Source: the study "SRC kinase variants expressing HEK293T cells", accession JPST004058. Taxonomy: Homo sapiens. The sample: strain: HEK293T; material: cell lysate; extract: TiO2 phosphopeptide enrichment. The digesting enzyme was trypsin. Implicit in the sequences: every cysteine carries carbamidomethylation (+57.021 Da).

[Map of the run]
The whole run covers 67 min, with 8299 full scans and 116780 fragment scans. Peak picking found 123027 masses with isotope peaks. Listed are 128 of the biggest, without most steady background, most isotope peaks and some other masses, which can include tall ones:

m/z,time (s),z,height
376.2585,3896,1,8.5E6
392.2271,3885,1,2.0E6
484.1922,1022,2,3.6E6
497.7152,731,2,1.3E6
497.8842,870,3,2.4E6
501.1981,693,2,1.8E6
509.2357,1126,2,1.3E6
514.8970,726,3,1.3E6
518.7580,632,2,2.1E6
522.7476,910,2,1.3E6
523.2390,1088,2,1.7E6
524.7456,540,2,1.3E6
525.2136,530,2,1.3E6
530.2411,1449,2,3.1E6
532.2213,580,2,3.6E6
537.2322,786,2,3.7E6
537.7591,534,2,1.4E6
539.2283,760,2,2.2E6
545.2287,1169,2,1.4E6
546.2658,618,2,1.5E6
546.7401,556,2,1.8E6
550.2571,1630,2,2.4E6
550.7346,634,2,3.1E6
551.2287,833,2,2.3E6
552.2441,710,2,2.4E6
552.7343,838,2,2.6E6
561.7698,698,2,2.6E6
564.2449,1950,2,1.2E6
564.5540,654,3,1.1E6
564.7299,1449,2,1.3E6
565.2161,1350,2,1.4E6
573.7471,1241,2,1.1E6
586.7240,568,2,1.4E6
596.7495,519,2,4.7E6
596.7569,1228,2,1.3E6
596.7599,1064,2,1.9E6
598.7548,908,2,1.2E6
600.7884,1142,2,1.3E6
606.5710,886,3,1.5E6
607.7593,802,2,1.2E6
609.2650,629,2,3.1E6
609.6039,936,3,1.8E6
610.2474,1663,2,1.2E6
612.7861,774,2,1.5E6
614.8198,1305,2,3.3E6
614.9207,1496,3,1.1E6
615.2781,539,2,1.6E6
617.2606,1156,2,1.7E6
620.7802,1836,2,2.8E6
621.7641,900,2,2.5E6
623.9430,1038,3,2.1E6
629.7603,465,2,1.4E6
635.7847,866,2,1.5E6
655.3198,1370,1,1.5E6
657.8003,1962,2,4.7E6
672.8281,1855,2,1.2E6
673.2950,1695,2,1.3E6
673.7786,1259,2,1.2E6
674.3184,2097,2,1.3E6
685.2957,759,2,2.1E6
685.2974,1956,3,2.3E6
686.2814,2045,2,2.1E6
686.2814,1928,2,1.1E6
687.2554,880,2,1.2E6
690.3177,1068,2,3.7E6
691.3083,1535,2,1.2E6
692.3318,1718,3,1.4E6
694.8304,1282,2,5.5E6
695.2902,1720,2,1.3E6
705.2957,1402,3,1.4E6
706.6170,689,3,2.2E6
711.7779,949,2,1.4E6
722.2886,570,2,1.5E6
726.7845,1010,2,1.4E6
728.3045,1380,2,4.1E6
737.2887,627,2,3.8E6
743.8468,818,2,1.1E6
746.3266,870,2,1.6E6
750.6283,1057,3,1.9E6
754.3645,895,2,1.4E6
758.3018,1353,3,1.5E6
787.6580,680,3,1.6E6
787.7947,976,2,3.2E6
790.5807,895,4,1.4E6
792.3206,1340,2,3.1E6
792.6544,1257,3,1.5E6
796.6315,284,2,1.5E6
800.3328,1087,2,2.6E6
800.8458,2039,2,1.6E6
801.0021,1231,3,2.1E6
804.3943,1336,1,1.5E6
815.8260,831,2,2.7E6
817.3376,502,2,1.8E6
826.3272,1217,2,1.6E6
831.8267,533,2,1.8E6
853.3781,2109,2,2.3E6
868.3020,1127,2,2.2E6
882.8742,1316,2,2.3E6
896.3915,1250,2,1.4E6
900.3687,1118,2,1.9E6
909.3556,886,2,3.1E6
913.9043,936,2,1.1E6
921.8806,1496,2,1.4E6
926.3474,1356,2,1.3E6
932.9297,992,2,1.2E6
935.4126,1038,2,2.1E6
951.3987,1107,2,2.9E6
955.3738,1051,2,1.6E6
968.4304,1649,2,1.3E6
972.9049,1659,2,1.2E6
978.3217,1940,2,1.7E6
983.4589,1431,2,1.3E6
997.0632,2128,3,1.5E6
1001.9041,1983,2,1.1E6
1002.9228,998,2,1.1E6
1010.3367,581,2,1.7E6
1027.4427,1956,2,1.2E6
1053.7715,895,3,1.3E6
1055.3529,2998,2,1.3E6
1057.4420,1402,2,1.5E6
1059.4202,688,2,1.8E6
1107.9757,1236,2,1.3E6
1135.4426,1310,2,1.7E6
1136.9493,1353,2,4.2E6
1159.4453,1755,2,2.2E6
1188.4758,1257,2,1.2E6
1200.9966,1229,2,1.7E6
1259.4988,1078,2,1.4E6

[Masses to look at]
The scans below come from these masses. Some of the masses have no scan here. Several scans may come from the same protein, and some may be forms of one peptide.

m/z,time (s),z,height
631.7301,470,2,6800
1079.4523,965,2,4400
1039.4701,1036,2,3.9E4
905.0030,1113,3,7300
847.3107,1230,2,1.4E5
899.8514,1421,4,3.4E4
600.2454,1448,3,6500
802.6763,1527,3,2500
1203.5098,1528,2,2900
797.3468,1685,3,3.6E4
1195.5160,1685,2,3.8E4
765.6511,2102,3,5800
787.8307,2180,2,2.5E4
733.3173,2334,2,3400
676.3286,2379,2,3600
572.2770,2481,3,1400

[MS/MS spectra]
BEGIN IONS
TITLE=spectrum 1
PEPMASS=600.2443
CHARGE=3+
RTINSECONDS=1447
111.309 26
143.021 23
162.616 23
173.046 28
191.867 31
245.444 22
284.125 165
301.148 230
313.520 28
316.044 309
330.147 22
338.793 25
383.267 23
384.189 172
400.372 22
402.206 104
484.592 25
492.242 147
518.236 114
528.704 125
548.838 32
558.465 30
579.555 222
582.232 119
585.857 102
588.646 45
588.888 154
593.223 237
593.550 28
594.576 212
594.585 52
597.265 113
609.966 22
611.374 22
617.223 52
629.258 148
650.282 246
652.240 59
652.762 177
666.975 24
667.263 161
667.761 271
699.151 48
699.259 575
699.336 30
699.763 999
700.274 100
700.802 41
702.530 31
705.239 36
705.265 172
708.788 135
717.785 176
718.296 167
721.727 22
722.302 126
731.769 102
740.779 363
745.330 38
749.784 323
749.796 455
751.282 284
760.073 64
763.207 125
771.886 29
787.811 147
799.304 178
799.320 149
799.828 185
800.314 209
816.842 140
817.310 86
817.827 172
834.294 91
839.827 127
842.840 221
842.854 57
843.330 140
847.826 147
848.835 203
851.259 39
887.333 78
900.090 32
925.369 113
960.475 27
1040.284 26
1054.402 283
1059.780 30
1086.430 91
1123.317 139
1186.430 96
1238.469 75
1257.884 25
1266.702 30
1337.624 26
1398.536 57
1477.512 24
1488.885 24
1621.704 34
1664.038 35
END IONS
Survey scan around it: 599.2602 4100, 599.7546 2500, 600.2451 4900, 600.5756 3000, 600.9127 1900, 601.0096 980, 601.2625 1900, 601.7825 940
Sequences that fit:
  NSVTPDMM(+15.99)EEMY(+79.97)KK [weak]
  NSVTPDMMEEM(+15.99)Y(+79.97)KK [weak]
Too few site-determining ions to place the modification firmly.
Fragment annotation (top candidate): 284.125 -> b3-NH3 | 301.148 -> b3 | 384.189 -> b4-H2O | 402.206 -> b4 | 518.236 -> y3 | 593.223 -> y8²⁺ | 594.576 -> parent-NH3³⁺ | 667.263 -> y10-CH4SO²⁺ | 699.259 -> y10²⁺ | 717.785 -> y11-CH4SO²⁺ | 740.779 -> y11-H2O²⁺ | 745.330 -> b7 | 749.784 -> y11²⁺ | 799.320 -> y12²⁺ | 799.828 -> y12²⁺ M+1 | 842.840 -> y13²⁺ | 1054.402 -> y7

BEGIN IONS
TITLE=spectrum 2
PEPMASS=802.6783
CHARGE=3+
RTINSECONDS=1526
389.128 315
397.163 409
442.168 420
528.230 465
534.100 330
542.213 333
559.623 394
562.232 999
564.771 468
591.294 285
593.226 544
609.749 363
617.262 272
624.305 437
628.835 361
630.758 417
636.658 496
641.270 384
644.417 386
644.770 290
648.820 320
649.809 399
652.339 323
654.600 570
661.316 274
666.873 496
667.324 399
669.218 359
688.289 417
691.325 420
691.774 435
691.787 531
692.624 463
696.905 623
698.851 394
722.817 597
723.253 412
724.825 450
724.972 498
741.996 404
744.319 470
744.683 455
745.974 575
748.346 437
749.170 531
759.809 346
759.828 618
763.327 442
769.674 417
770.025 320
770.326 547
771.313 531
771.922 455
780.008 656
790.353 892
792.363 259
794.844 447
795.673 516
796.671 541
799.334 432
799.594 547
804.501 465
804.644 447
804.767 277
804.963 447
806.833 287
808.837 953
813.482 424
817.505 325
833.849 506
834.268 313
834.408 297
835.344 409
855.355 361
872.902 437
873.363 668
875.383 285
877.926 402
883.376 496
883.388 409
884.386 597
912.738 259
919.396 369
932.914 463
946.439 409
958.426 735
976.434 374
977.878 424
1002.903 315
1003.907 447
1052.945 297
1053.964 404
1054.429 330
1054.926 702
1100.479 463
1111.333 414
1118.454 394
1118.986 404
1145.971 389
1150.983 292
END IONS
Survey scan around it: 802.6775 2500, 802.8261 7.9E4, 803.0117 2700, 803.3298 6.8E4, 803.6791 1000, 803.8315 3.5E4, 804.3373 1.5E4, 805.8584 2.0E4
Sequences that fit:
  VAQY(+79.97)VVREEEM(+15.99)GEEEEVER [very strong]
Fragment annotation: 562.232 -> y9²⁺ | 641.270 -> b5 | 661.316 -> y5 | 744.319 -> b12²⁺ | 745.974 -> y17³⁺ | 770.025 -> parent-H3PO4³⁺ | 790.353 -> y6 | 796.671 -> parent-H2O³⁺ | 808.837 -> b13²⁺ | 833.849 -> y13²⁺ | 873.363 -> b14²⁺ | 883.376 -> y14²⁺ | 919.396 -> y7 | 932.914 -> y15²⁺ | 958.426 -> y8-H2O | 976.434 -> y8 | 1054.429 -> y16²⁺ | 1054.926 -> y16²⁺ M+1 | 1118.454 -> y17²⁺

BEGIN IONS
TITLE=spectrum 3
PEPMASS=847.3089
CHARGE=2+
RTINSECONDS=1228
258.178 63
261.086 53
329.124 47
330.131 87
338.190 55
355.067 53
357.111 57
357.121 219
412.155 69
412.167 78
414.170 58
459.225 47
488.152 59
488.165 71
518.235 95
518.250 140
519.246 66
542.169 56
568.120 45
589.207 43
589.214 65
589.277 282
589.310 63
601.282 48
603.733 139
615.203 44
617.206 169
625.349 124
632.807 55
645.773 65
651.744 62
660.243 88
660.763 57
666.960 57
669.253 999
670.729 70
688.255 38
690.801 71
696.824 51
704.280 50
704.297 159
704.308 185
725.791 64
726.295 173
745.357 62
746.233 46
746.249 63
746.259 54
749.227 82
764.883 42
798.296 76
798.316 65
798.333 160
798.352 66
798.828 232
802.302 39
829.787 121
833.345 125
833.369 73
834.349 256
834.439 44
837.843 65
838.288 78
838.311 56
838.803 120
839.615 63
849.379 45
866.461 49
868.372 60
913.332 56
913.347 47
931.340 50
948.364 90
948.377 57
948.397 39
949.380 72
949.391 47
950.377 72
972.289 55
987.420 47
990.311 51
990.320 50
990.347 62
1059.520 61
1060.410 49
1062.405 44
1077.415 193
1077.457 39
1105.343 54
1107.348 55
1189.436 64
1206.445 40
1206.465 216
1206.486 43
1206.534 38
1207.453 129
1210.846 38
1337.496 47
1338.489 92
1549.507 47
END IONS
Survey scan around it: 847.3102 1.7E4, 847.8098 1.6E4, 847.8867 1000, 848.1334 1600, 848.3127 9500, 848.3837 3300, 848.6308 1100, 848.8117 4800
Sequences that fit:
  Y(+79.97)LMEEDEDAY(+79.97)KK [very strong]
Fragment annotation: 258.178 -> y2-NH3 | 329.124 -> a2 | 357.121 -> b2 | 488.165 -> b3 | 518.235 -> y3 | 589.207 -> a4 | 589.277 -> y4 | 603.733 -> y9²⁺ | 617.206 -> b4 | 660.243 -> y10-H2O²⁺ | 669.253 -> y10²⁺ | 704.297 -> y5 | 725.791 -> y11²⁺ | 746.249 -> b5 | 798.316 -> parent-H3PO4²⁺ | 833.345 -> y6 | 838.311 -> parent-H2O²⁺ | 838.803 -> parent-NH3²⁺ | 931.340 -> y7-NH3 | 948.377 -> y7 | 990.320 -> b7 | 1077.415 -> y8 | 1105.343 -> b8 | 1189.436 -> y9-NH3 | 1206.465 -> y9 | 1337.496 -> y10

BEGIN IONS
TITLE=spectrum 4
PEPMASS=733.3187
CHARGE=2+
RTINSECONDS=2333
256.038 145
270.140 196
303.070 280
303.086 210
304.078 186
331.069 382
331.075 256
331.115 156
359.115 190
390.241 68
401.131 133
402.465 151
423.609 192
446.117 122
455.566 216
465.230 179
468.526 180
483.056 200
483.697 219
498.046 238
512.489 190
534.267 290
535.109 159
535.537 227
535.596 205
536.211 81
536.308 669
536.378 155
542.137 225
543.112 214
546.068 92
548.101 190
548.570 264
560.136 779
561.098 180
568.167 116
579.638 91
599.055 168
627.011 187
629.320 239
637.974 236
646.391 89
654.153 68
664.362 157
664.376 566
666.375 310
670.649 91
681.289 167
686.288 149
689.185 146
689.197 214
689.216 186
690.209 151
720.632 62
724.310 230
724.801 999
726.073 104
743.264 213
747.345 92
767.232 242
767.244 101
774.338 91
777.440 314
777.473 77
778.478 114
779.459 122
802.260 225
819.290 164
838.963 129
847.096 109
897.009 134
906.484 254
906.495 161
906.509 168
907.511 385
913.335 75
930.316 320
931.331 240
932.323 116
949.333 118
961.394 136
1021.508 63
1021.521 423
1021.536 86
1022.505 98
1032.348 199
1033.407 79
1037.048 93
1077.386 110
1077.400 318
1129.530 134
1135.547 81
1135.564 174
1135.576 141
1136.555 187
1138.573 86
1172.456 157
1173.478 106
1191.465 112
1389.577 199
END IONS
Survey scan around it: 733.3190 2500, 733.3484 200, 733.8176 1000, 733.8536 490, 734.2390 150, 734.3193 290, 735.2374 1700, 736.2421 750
Sequences that fit:
  SY(+79.97)NDELQFLEK [very strong]
Fragment annotation: 303.070 -> a2 | 331.069 -> b2 | 536.308 -> y4 | 542.137 -> b4-H2O | 543.112 -> b4-NH3 | 560.136 -> b4 | 664.362 -> y5 | 681.289 -> y10-NH3²⁺ | 689.185 -> b5 | 724.310 -> parent-H2O²⁺ | 724.801 -> parent-NH3²⁺ | 777.440 -> y6 | 802.260 -> b6 | 906.495 -> y7 | 930.316 -> b7 | 1021.521 -> y8 | 1077.386 -> b8 | 1135.564 -> y9 | 1172.456 -> b9-H2O

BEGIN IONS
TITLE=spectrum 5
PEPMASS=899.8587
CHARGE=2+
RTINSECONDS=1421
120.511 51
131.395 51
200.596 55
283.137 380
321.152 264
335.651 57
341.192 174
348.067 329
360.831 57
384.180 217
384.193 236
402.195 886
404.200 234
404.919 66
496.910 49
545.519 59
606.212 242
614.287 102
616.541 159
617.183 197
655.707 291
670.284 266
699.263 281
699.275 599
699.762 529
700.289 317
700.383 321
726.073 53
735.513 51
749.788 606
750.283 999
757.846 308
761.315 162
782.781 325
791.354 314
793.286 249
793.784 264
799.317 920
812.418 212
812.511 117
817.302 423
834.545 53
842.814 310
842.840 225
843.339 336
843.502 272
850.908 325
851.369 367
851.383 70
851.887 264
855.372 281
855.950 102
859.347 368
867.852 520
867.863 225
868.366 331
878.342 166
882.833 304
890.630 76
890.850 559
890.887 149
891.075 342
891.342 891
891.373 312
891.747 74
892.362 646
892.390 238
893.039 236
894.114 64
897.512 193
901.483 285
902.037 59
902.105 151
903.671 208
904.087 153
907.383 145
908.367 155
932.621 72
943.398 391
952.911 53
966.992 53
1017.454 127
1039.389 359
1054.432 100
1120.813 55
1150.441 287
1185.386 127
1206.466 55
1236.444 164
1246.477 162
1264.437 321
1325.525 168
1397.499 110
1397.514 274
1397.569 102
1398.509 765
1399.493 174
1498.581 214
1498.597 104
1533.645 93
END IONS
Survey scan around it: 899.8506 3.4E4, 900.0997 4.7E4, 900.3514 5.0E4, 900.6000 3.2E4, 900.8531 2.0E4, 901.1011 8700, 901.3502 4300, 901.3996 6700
Sequences that fit:
  NSVTPDM(+15.99)MEEMY(+79.97)KK [moderate]
  NSVTPDMM(+15.99)EEMY(+79.97)KK [very weak]
Too few site-determining ions to place the modification firmly.
Fragment annotation (top candidate): 283.137 -> b3-H2O | 384.193 -> b4-H2O | 402.195 -> b4 | 614.287 -> b6 | 699.263 -> y10²⁺ | 749.788 -> y11²⁺ | 750.283 -> y11²⁺ M+1 | 761.315 -> b7 | 799.317 -> y12²⁺ | 842.840 -> y13²⁺ | 843.339 -> y13²⁺ M+1 | 867.863 -> parent-CH4SO²⁺ | 868.366 -> parent-CH4SO²⁺ M+1 | 890.850 -> parent-H2O²⁺ | 891.342 -> parent-NH3²⁺ | 892.362 -> b8 | 1150.441 -> b10 | 1264.437 -> b11-NH3 | 1397.514 -> y10 | 1498.581 -> y11 | 1533.645 -> y12-CH4SO

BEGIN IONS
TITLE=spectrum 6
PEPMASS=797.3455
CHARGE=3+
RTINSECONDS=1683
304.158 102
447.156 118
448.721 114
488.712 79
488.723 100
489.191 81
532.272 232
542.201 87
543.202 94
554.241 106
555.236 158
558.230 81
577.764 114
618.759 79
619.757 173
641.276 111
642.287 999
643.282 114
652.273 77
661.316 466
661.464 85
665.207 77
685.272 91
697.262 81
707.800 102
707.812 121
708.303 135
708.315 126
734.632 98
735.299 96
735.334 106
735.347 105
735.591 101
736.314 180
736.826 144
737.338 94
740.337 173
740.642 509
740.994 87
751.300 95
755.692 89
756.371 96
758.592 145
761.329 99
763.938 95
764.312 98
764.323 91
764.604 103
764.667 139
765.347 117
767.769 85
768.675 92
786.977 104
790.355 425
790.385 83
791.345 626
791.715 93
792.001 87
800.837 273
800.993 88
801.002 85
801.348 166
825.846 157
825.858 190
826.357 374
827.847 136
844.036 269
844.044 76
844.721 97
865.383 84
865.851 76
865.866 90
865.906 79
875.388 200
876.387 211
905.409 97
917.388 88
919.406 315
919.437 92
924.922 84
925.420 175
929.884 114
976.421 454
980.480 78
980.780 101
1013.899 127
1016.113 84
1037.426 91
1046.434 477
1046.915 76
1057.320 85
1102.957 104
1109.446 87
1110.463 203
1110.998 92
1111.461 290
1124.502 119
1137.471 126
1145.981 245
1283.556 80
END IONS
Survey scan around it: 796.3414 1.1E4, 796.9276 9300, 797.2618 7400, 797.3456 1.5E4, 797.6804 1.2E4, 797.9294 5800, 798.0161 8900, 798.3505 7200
Against scan 2, the neutral mass is about 16.00 Da lighter. Recurring here: scan 2's b5, y5, y6, y7 and y8. Shifted by that mass, divided by the ion's charge: scan 2's b12²⁺ to 736.314, b13²⁺ to 800.837, y9²⁺ to 554.241, y13²⁺ to 825.846, y14²⁺ to 875.388.
Sequences that fit:
  VAQY(+79.97)VVREEEMGEEEEVER [very strong]
Fragment annotation: 304.158 -> y2 | 447.156 -> int. EEMG | 448.721 -> b7²⁺ | 488.712 -> y8²⁺ | 532.272 -> y4 | 542.201 -> b4 | 554.241 -> y9²⁺ | 577.764 -> b9²⁺ | 618.759 -> y10²⁺ | 641.276 -> b5 | 642.287 -> b10²⁺ | 661.316 -> y5 | 707.812 -> b11²⁺ | 708.315 -> b11²⁺ M+1 | 736.314 -> b12²⁺ | 740.337 -> b6 | 740.642 -> y17³⁺ | 764.323 -> y18³⁺ | 790.355 -> y6 | 791.345 -> parent-H2O³⁺ | 800.837 -> b13²⁺ | 825.846 -> y13²⁺ | 875.388 -> y14²⁺ | 919.406 -> y7 | 924.922 -> y15²⁺ | 925.420 -> y15²⁺ M+1 | 929.884 -> b15²⁺ | 976.421 -> y8 | 1037.426 -> y16-H2O²⁺ | 1046.434 -> y16²⁺ | 1110.463 -> y17²⁺ | 1137.471 -> y18-NH3²⁺ | 1145.981 -> y18²⁺ | 1283.556 -> b10

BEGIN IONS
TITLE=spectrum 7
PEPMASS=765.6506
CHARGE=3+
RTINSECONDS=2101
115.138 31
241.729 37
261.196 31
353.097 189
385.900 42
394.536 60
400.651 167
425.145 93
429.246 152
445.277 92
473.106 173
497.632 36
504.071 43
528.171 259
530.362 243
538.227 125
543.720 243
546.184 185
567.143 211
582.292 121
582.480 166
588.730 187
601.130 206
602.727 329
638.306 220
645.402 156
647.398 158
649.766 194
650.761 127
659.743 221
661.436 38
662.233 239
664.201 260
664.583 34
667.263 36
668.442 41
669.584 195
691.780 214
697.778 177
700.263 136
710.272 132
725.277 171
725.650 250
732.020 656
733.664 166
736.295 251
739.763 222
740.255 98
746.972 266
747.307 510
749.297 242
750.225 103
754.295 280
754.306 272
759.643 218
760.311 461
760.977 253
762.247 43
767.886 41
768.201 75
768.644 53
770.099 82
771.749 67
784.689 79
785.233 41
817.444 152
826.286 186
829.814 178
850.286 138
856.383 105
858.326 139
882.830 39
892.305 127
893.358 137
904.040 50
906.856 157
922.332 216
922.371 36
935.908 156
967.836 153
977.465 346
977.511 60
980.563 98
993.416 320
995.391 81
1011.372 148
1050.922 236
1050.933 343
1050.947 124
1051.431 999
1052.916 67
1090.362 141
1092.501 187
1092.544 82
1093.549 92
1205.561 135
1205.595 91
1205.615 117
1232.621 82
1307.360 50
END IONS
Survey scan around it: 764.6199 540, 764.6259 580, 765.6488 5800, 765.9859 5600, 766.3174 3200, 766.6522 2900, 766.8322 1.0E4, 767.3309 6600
Sequences that fit:
  GHDDLGDHY(+79.97)LDCGDLSNALK [very strong]
Fragment annotation: 425.145 -> b4 | 445.277 -> y4 | 538.227 -> b5 | 645.402 -> y6 | 659.743 -> b11²⁺ | 710.272 -> b7 | 739.763 -> b12²⁺ | 759.643 -> parent-H2O³⁺ | 817.444 -> y8 | 935.908 -> y16²⁺ | 977.465 -> y9 | 993.416 -> y17²⁺ | 1050.933 -> y18²⁺ | 1090.362 -> b9 | 1092.501 -> y10 | 1205.595 -> y11

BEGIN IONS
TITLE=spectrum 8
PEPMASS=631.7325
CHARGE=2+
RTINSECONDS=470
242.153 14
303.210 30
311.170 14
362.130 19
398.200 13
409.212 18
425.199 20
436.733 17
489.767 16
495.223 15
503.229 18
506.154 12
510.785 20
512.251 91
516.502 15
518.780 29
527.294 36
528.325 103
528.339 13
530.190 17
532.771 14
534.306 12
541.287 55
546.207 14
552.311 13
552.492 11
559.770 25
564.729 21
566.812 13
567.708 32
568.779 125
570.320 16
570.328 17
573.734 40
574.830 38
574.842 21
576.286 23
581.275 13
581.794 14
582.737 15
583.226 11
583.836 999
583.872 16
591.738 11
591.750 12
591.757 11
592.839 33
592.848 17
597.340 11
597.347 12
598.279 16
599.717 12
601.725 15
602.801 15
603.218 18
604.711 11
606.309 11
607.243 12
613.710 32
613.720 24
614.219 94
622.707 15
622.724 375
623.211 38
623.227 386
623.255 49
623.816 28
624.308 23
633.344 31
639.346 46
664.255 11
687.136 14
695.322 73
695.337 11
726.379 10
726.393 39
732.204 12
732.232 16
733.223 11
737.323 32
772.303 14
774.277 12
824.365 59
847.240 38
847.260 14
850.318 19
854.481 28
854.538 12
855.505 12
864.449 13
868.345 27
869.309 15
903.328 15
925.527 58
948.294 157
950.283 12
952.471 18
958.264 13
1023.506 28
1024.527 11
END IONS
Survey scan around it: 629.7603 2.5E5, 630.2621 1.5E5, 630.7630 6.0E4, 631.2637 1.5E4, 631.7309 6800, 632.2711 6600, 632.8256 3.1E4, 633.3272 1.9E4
Sequences that fit:
  EGKTDY(+79.97)Y(+79.97)AR [strong]
Fragment annotation: 398.200 -> b4-H2O | 530.190 -> y7-NH3²⁺ | 582.737 -> parent-H3PO4²⁺ | 622.724 -> parent-H2O²⁺ | 623.211 -> parent-NH3²⁺ | 623.227 -> parent-H2O²⁺ M+1 | 732.204 -> y4 | 774.277 -> b6 | 847.240 -> y5 | 948.294 -> y6

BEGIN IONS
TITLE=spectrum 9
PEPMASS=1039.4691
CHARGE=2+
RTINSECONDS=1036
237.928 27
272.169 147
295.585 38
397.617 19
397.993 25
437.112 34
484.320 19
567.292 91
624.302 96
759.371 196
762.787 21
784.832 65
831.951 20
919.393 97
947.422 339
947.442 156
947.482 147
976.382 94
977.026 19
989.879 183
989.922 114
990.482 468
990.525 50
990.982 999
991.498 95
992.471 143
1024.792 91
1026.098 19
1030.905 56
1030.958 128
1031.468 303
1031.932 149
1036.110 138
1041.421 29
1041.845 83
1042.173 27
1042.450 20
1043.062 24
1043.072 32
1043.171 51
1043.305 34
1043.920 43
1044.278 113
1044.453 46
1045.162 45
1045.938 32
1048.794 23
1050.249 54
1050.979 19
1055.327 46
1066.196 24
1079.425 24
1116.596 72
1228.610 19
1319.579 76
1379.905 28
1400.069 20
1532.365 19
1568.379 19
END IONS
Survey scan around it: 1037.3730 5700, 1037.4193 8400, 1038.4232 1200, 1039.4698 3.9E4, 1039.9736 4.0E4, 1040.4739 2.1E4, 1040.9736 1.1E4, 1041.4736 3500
Sequences that fit:
  SPPREGS(+79.97)QGELTPANSQSR [weak]
  SPPREGSQGELT(+79.97)PANSQSR [very weak]
Too few site-determining ions to place the modification firmly.
Fragment annotation (top candidate): 567.292 -> b5 | 624.302 -> b6 | 759.371 -> y7 | 947.422 -> y17²⁺ | 976.382 -> b9 | 990.482 -> parent-H3PO4²⁺ | 990.982 -> parent-H3PO4²⁺ M+1 | 1030.958 -> parent-NH3²⁺ | 1031.468 -> parent-NH3²⁺ M+1 | 1319.579 -> b12

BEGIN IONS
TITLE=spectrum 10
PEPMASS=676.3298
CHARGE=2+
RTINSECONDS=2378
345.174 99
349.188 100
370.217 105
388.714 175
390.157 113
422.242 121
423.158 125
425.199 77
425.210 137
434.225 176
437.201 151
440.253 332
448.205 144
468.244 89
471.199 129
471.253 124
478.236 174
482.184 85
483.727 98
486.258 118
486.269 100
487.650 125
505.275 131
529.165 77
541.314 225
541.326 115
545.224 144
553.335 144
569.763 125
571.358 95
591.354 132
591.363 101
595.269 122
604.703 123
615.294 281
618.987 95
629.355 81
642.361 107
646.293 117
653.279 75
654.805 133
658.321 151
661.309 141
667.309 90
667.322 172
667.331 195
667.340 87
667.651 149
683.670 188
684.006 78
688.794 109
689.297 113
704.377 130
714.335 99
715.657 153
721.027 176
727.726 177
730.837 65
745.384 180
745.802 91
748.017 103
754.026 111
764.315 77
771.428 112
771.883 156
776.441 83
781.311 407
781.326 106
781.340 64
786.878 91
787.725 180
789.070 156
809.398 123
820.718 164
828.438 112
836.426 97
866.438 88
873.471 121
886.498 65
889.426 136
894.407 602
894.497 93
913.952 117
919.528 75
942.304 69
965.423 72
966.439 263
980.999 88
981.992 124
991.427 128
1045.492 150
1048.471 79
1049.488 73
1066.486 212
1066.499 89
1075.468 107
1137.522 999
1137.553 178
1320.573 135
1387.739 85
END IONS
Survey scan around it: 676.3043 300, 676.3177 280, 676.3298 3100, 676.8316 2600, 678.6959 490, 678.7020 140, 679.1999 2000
Sequences that fit:
  TIATALEY(+79.97)VYK [moderate]
  TIATALEYVY(+79.97)K [very weak]
Too few site-determining ions to place the modification firmly.
Fragment annotation (top candidate): 440.253 -> b5-H2O | 553.335 -> b6-H2O | 667.322 -> parent-H2O²⁺ | 781.311 -> y5 | 894.407 -> y6 | 965.423 -> y7 | 1048.471 -> y8-H2O | 1066.486 -> y8 | 1137.522 -> y9

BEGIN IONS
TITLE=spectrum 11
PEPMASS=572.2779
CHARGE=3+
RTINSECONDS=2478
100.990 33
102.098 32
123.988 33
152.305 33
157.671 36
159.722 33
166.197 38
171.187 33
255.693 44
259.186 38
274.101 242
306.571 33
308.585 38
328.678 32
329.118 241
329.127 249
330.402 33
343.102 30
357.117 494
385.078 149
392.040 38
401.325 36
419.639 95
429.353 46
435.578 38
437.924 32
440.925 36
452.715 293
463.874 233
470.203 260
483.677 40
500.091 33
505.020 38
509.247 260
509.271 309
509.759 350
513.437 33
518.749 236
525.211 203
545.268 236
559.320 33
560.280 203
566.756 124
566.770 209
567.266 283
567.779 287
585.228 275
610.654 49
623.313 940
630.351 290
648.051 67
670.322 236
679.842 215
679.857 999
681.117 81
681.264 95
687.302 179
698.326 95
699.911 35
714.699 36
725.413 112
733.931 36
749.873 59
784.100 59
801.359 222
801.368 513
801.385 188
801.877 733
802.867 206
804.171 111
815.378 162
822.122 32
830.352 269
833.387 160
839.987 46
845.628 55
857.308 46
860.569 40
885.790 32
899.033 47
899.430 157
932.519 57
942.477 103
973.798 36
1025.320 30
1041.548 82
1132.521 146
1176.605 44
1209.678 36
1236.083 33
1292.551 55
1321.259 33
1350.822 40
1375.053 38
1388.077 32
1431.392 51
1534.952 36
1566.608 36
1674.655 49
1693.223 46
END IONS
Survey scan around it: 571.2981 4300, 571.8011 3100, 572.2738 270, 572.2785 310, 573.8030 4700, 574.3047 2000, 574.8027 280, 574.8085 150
Sequences that fit:
  LY(+79.97)LIDLAGSEDNRR [very strong]
Fragment annotation: 274.101 -> int. GSE | 329.127 -> a2 | 357.117 -> b2 | 452.715 -> y8²⁺ | 470.203 -> b3 | 560.280 -> y4 | 566.770 -> y10²⁺ | 585.228 -> int. Y(+79.97)LID | 623.313 -> y11²⁺ | 670.322 -> a5 | 679.857 -> y12²⁺ | 698.326 -> b5 | 801.368 -> y13²⁺ | 801.877 -> y13²⁺ M+1 | 815.378 -> y7-H2O | 833.387 -> y7 | 1132.521 -> y10

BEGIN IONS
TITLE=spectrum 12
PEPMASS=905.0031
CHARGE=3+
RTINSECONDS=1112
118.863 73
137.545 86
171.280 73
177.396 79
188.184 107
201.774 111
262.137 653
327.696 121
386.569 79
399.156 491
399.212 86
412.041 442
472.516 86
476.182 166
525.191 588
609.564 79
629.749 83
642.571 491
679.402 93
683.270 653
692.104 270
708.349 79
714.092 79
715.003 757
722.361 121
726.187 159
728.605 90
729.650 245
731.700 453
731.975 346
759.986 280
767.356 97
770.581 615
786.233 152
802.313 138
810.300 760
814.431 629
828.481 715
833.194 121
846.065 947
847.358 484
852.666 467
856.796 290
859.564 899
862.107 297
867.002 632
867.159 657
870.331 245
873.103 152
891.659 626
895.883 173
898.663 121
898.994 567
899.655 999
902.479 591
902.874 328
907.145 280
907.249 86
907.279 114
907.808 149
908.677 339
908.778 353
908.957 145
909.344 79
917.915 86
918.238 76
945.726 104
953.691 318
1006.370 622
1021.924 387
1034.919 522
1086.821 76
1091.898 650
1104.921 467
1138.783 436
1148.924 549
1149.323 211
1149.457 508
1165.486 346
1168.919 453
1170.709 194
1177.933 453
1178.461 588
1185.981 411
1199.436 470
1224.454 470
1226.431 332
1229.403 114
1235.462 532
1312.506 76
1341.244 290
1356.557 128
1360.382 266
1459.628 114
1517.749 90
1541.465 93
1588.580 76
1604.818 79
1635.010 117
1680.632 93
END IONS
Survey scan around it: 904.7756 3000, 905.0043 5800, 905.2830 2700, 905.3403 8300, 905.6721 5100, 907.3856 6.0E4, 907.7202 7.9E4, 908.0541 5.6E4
Sequences that fit:
  DEATDGGGDNKEGEDS(+79.97)SVIHY(+79.97)DDK [very weak]
  DEAT(+79.97)DGGGDNKEGEDSSVIHY(+79.97)DDK [very weak]
  DEATDGGGDNKEGEDSS(+79.97)VIHY(+79.97)DDK [very weak]
Too few site-determining ions to place the modification firmly.
Fragment annotation (top candidate): 262.137 -> y2 | 399.156 -> b4-H2O | 870.331 -> y6 | 898.994 -> parent-H2O³⁺ | 1148.924 -> y20²⁺ | 1168.919 -> b21²⁺ | 1185.981 -> y22-H3PO4²⁺ | 1199.436 -> y21²⁺ | 1226.431 -> b22²⁺

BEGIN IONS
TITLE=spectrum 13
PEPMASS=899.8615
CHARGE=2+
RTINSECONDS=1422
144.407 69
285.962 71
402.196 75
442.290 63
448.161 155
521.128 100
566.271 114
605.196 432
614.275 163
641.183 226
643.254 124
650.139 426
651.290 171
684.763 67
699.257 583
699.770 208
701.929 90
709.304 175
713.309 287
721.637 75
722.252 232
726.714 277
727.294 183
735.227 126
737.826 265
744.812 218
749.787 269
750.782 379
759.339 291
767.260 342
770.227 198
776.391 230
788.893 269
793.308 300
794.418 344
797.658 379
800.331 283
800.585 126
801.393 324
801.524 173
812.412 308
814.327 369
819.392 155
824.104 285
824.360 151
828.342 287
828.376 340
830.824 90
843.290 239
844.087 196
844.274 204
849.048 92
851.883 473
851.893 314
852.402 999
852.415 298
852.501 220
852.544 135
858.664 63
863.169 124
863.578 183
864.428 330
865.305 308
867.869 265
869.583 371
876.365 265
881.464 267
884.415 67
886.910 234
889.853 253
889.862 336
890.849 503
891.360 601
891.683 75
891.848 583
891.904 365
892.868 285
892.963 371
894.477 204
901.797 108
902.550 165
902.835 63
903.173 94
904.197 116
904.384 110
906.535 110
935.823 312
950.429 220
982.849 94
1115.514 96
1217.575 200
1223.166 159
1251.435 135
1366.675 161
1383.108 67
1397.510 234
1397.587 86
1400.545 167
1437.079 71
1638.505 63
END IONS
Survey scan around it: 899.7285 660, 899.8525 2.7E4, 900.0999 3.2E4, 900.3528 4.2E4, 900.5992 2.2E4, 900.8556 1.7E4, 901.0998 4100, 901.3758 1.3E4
Sequences that fit:
  NSVTPDMM(+15.99)EEMY(+79.97)KK [very weak]
  NSVTPDMMEEM(+15.99)Y(+79.97)KK [very weak]
  NSVTPDM(+15.99)MEEMY(+79.97)KK [very weak]
Too few site-determining ions to place the modification firmly.
Fragment annotation (top candidate): 402.196 -> b4 | 614.275 -> b6 | 699.257 -> y10²⁺ | 749.787 -> y11²⁺ | 890.849 -> parent-H2O²⁺ | 1397.510 -> y10

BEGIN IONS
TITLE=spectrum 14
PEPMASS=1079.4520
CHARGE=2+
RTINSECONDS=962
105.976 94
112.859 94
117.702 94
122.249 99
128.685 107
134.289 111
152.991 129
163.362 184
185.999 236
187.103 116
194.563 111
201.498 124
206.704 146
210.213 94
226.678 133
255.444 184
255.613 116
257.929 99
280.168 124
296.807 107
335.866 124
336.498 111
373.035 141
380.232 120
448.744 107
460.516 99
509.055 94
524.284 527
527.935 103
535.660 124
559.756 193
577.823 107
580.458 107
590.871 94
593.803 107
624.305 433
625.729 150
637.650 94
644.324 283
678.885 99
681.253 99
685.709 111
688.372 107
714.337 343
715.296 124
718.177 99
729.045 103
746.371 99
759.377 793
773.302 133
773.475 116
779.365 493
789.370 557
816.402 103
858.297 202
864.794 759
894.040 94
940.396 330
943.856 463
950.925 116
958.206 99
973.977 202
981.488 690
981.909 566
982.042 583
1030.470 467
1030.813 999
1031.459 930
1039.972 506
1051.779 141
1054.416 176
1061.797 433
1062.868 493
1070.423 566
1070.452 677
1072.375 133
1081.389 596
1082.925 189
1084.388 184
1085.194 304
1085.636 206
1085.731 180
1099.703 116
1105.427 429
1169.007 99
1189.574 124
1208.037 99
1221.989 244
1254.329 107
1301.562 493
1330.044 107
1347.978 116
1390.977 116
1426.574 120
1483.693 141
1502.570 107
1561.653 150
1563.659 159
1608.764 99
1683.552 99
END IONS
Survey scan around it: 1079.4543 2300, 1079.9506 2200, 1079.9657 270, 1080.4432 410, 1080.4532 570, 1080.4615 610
Sequences that fit:
  S(+79.97)PPREGSQGELT(+79.97)PANSQSR [weak]
  SPPREGS(+79.97)QGELT(+79.97)PANSQSR [very weak]
Too few site-determining ions to place the modification firmly.
Fragment annotation (top candidate): 759.377 -> y7 | 773.302 -> b7-H2O | 940.396 -> y8 | 1030.470 -> parent-H3PO4²⁺ | 1070.452 -> parent-H2O²⁺ | 1105.427 -> b10 | 1301.562 -> b12-H3PO4

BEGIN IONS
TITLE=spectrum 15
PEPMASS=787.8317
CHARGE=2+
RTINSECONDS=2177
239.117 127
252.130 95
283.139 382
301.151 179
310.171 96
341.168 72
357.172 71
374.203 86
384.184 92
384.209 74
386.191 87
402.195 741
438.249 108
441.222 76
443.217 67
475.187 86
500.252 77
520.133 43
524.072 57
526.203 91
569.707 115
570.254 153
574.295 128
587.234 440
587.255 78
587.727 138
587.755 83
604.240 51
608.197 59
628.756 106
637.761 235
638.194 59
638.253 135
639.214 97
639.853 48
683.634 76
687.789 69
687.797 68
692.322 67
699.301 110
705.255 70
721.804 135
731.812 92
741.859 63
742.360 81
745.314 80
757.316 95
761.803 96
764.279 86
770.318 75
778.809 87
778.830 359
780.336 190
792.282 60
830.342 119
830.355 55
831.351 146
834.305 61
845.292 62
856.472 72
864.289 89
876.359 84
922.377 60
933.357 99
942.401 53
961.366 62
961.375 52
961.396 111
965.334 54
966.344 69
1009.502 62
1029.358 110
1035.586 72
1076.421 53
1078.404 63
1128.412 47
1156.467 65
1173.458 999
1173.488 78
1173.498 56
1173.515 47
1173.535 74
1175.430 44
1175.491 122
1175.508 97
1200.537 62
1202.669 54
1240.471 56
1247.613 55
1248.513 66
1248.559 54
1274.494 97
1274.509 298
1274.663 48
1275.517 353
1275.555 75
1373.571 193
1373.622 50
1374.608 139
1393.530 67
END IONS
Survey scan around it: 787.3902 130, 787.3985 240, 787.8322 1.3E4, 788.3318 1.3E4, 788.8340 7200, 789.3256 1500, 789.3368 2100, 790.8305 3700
Sequences that fit:
  NSVTPDMMEEMYK [very strong]
Fragment annotation: 283.139 -> b3-H2O | 301.151 -> b3 | 310.171 -> y2 | 374.203 -> a4 | 384.184 -> b4-H2O | 402.195 -> b4 | 441.222 -> y3 | 570.254 -> y4 | 587.234 -> y9²⁺ | 628.756 -> y10-H2O²⁺ | 637.761 -> y10²⁺ | 699.301 -> y5 | 721.804 -> y12-H2O²⁺ | 745.314 -> b7 | 778.830 -> parent-H2O²⁺ | 830.342 -> y6 | 876.359 -> b8 | 961.375 -> y7 | 1076.421 -> y8 | 1173.458 -> y9 | 1274.509 -> y10 | 1275.517 -> y10 M+1 | 1373.571 -> y11

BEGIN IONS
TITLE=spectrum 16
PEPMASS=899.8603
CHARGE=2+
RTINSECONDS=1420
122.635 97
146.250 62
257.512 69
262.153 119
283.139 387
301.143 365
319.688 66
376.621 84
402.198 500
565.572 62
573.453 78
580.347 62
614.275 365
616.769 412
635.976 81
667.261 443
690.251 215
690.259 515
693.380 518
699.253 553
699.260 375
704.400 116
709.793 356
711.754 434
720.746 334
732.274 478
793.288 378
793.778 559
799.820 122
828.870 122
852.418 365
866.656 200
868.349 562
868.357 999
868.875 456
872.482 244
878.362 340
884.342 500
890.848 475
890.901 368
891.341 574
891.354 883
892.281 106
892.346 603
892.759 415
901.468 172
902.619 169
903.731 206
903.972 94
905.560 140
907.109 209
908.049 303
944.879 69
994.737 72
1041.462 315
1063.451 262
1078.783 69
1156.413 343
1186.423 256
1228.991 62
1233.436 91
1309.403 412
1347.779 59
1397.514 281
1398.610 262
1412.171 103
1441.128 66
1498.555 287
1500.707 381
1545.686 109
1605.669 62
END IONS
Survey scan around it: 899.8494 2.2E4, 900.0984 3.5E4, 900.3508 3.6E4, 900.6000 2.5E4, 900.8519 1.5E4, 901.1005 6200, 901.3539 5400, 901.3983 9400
Sequences that fit:
  NSVTPDMM(+15.99)EEMY(+79.97)KK [weak]
  NSVTPDMMEEM(+15.99)Y(+79.97)KK [very weak]
  NSVTPDM(+15.99)MEEMY(+79.97)KK [very weak]
Too few site-determining ions to place the modification firmly.
Fragment annotation (top candidate): 283.139 -> b3-H2O | 402.198 -> b4 | 614.275 -> b6 | 667.261 -> y10-CH4SO²⁺ | 690.259 -> y10-H2O²⁺ | 699.260 -> y10²⁺ | 890.848 -> parent-H2O²⁺ | 891.341 -> parent-NH3²⁺ | 891.354 -> parent-H2O²⁺ M+1 | 892.346 -> b8 | 1397.514 -> y10 | 1498.555 -> y11

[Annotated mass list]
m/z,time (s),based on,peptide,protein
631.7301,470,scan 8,EGKTDY(+79.97)Y(+79.97)AR,RPL5
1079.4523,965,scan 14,S(+79.97)PPREGSQGELT(+79.97)PANSQSR (uncertain),"GPS1, if the peptide is right"
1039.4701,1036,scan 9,SPPREGS(+79.97)QGELTPANSQSR (site uncertain),GPS1
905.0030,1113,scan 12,DEATDGGGDNKEGEDS(+79.97)SVIHY(+79.97)DDK (site uncertain),CHD4
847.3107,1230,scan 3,Y(+79.97)LMEEDEDAY(+79.97)KK,RPL5
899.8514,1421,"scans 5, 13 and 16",NSVTPDM(+15.99)MEEMY(+79.97)KK (site uncertain),RPL5
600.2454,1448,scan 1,NSVTPDMM(+15.99)EEMY(+79.97)KK (site uncertain),RPL5
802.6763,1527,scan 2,VAQY(+79.97)VVREEEM(+15.99)GEEEEVER,CHD4
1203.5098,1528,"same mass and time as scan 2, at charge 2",VAQY(+79.97)VVREEEM(+15.99)GEEEEVER,CHD4
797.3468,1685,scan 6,VAQY(+79.97)VVREEEMGEEEEVER,CHD4
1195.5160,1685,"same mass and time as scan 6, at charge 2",VAQY(+79.97)VVREEEMGEEEEVER,CHD4
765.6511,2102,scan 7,GHDDLGDHY(+79.97)LDCGDLSNALK,GPS1
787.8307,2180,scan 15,NSVTPDMMEEMYK,RPL5
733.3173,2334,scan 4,SY(+79.97)NDELQFLEK,RTCB
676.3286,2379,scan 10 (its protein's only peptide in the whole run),TIATALEY(+79.97)VYK (site uncertain),BLOC1S1 (rests on one peptide)
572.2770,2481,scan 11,LY(+79.97)LIDLAGSEDNRR,KIF22

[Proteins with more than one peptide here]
- Scans 1, 3, 5, 8, 15 and 16: 4 peptides of Large ribosomal subunit protein uL18 (RPL5, P46777). These scans cover residues 25-33, 210-221 and 229-242 of its 297 residues. Scan 13 may belong here too.
- Scans 2, 6 and 12: 2 peptides of Chromodomain-helicase-DNA-binding protein 4 (CHD4, Q14839). These scans cover residues 1229-1252 and 1282-1300 of its 1912 residues.
- Scans 7 and 9: 2 peptides of COP9 signalosome complex subunit 1 (GPS1, Q13098). These scans cover residues 164-183 and 468-486 of its 491 residues. Scan 14 may belong here too.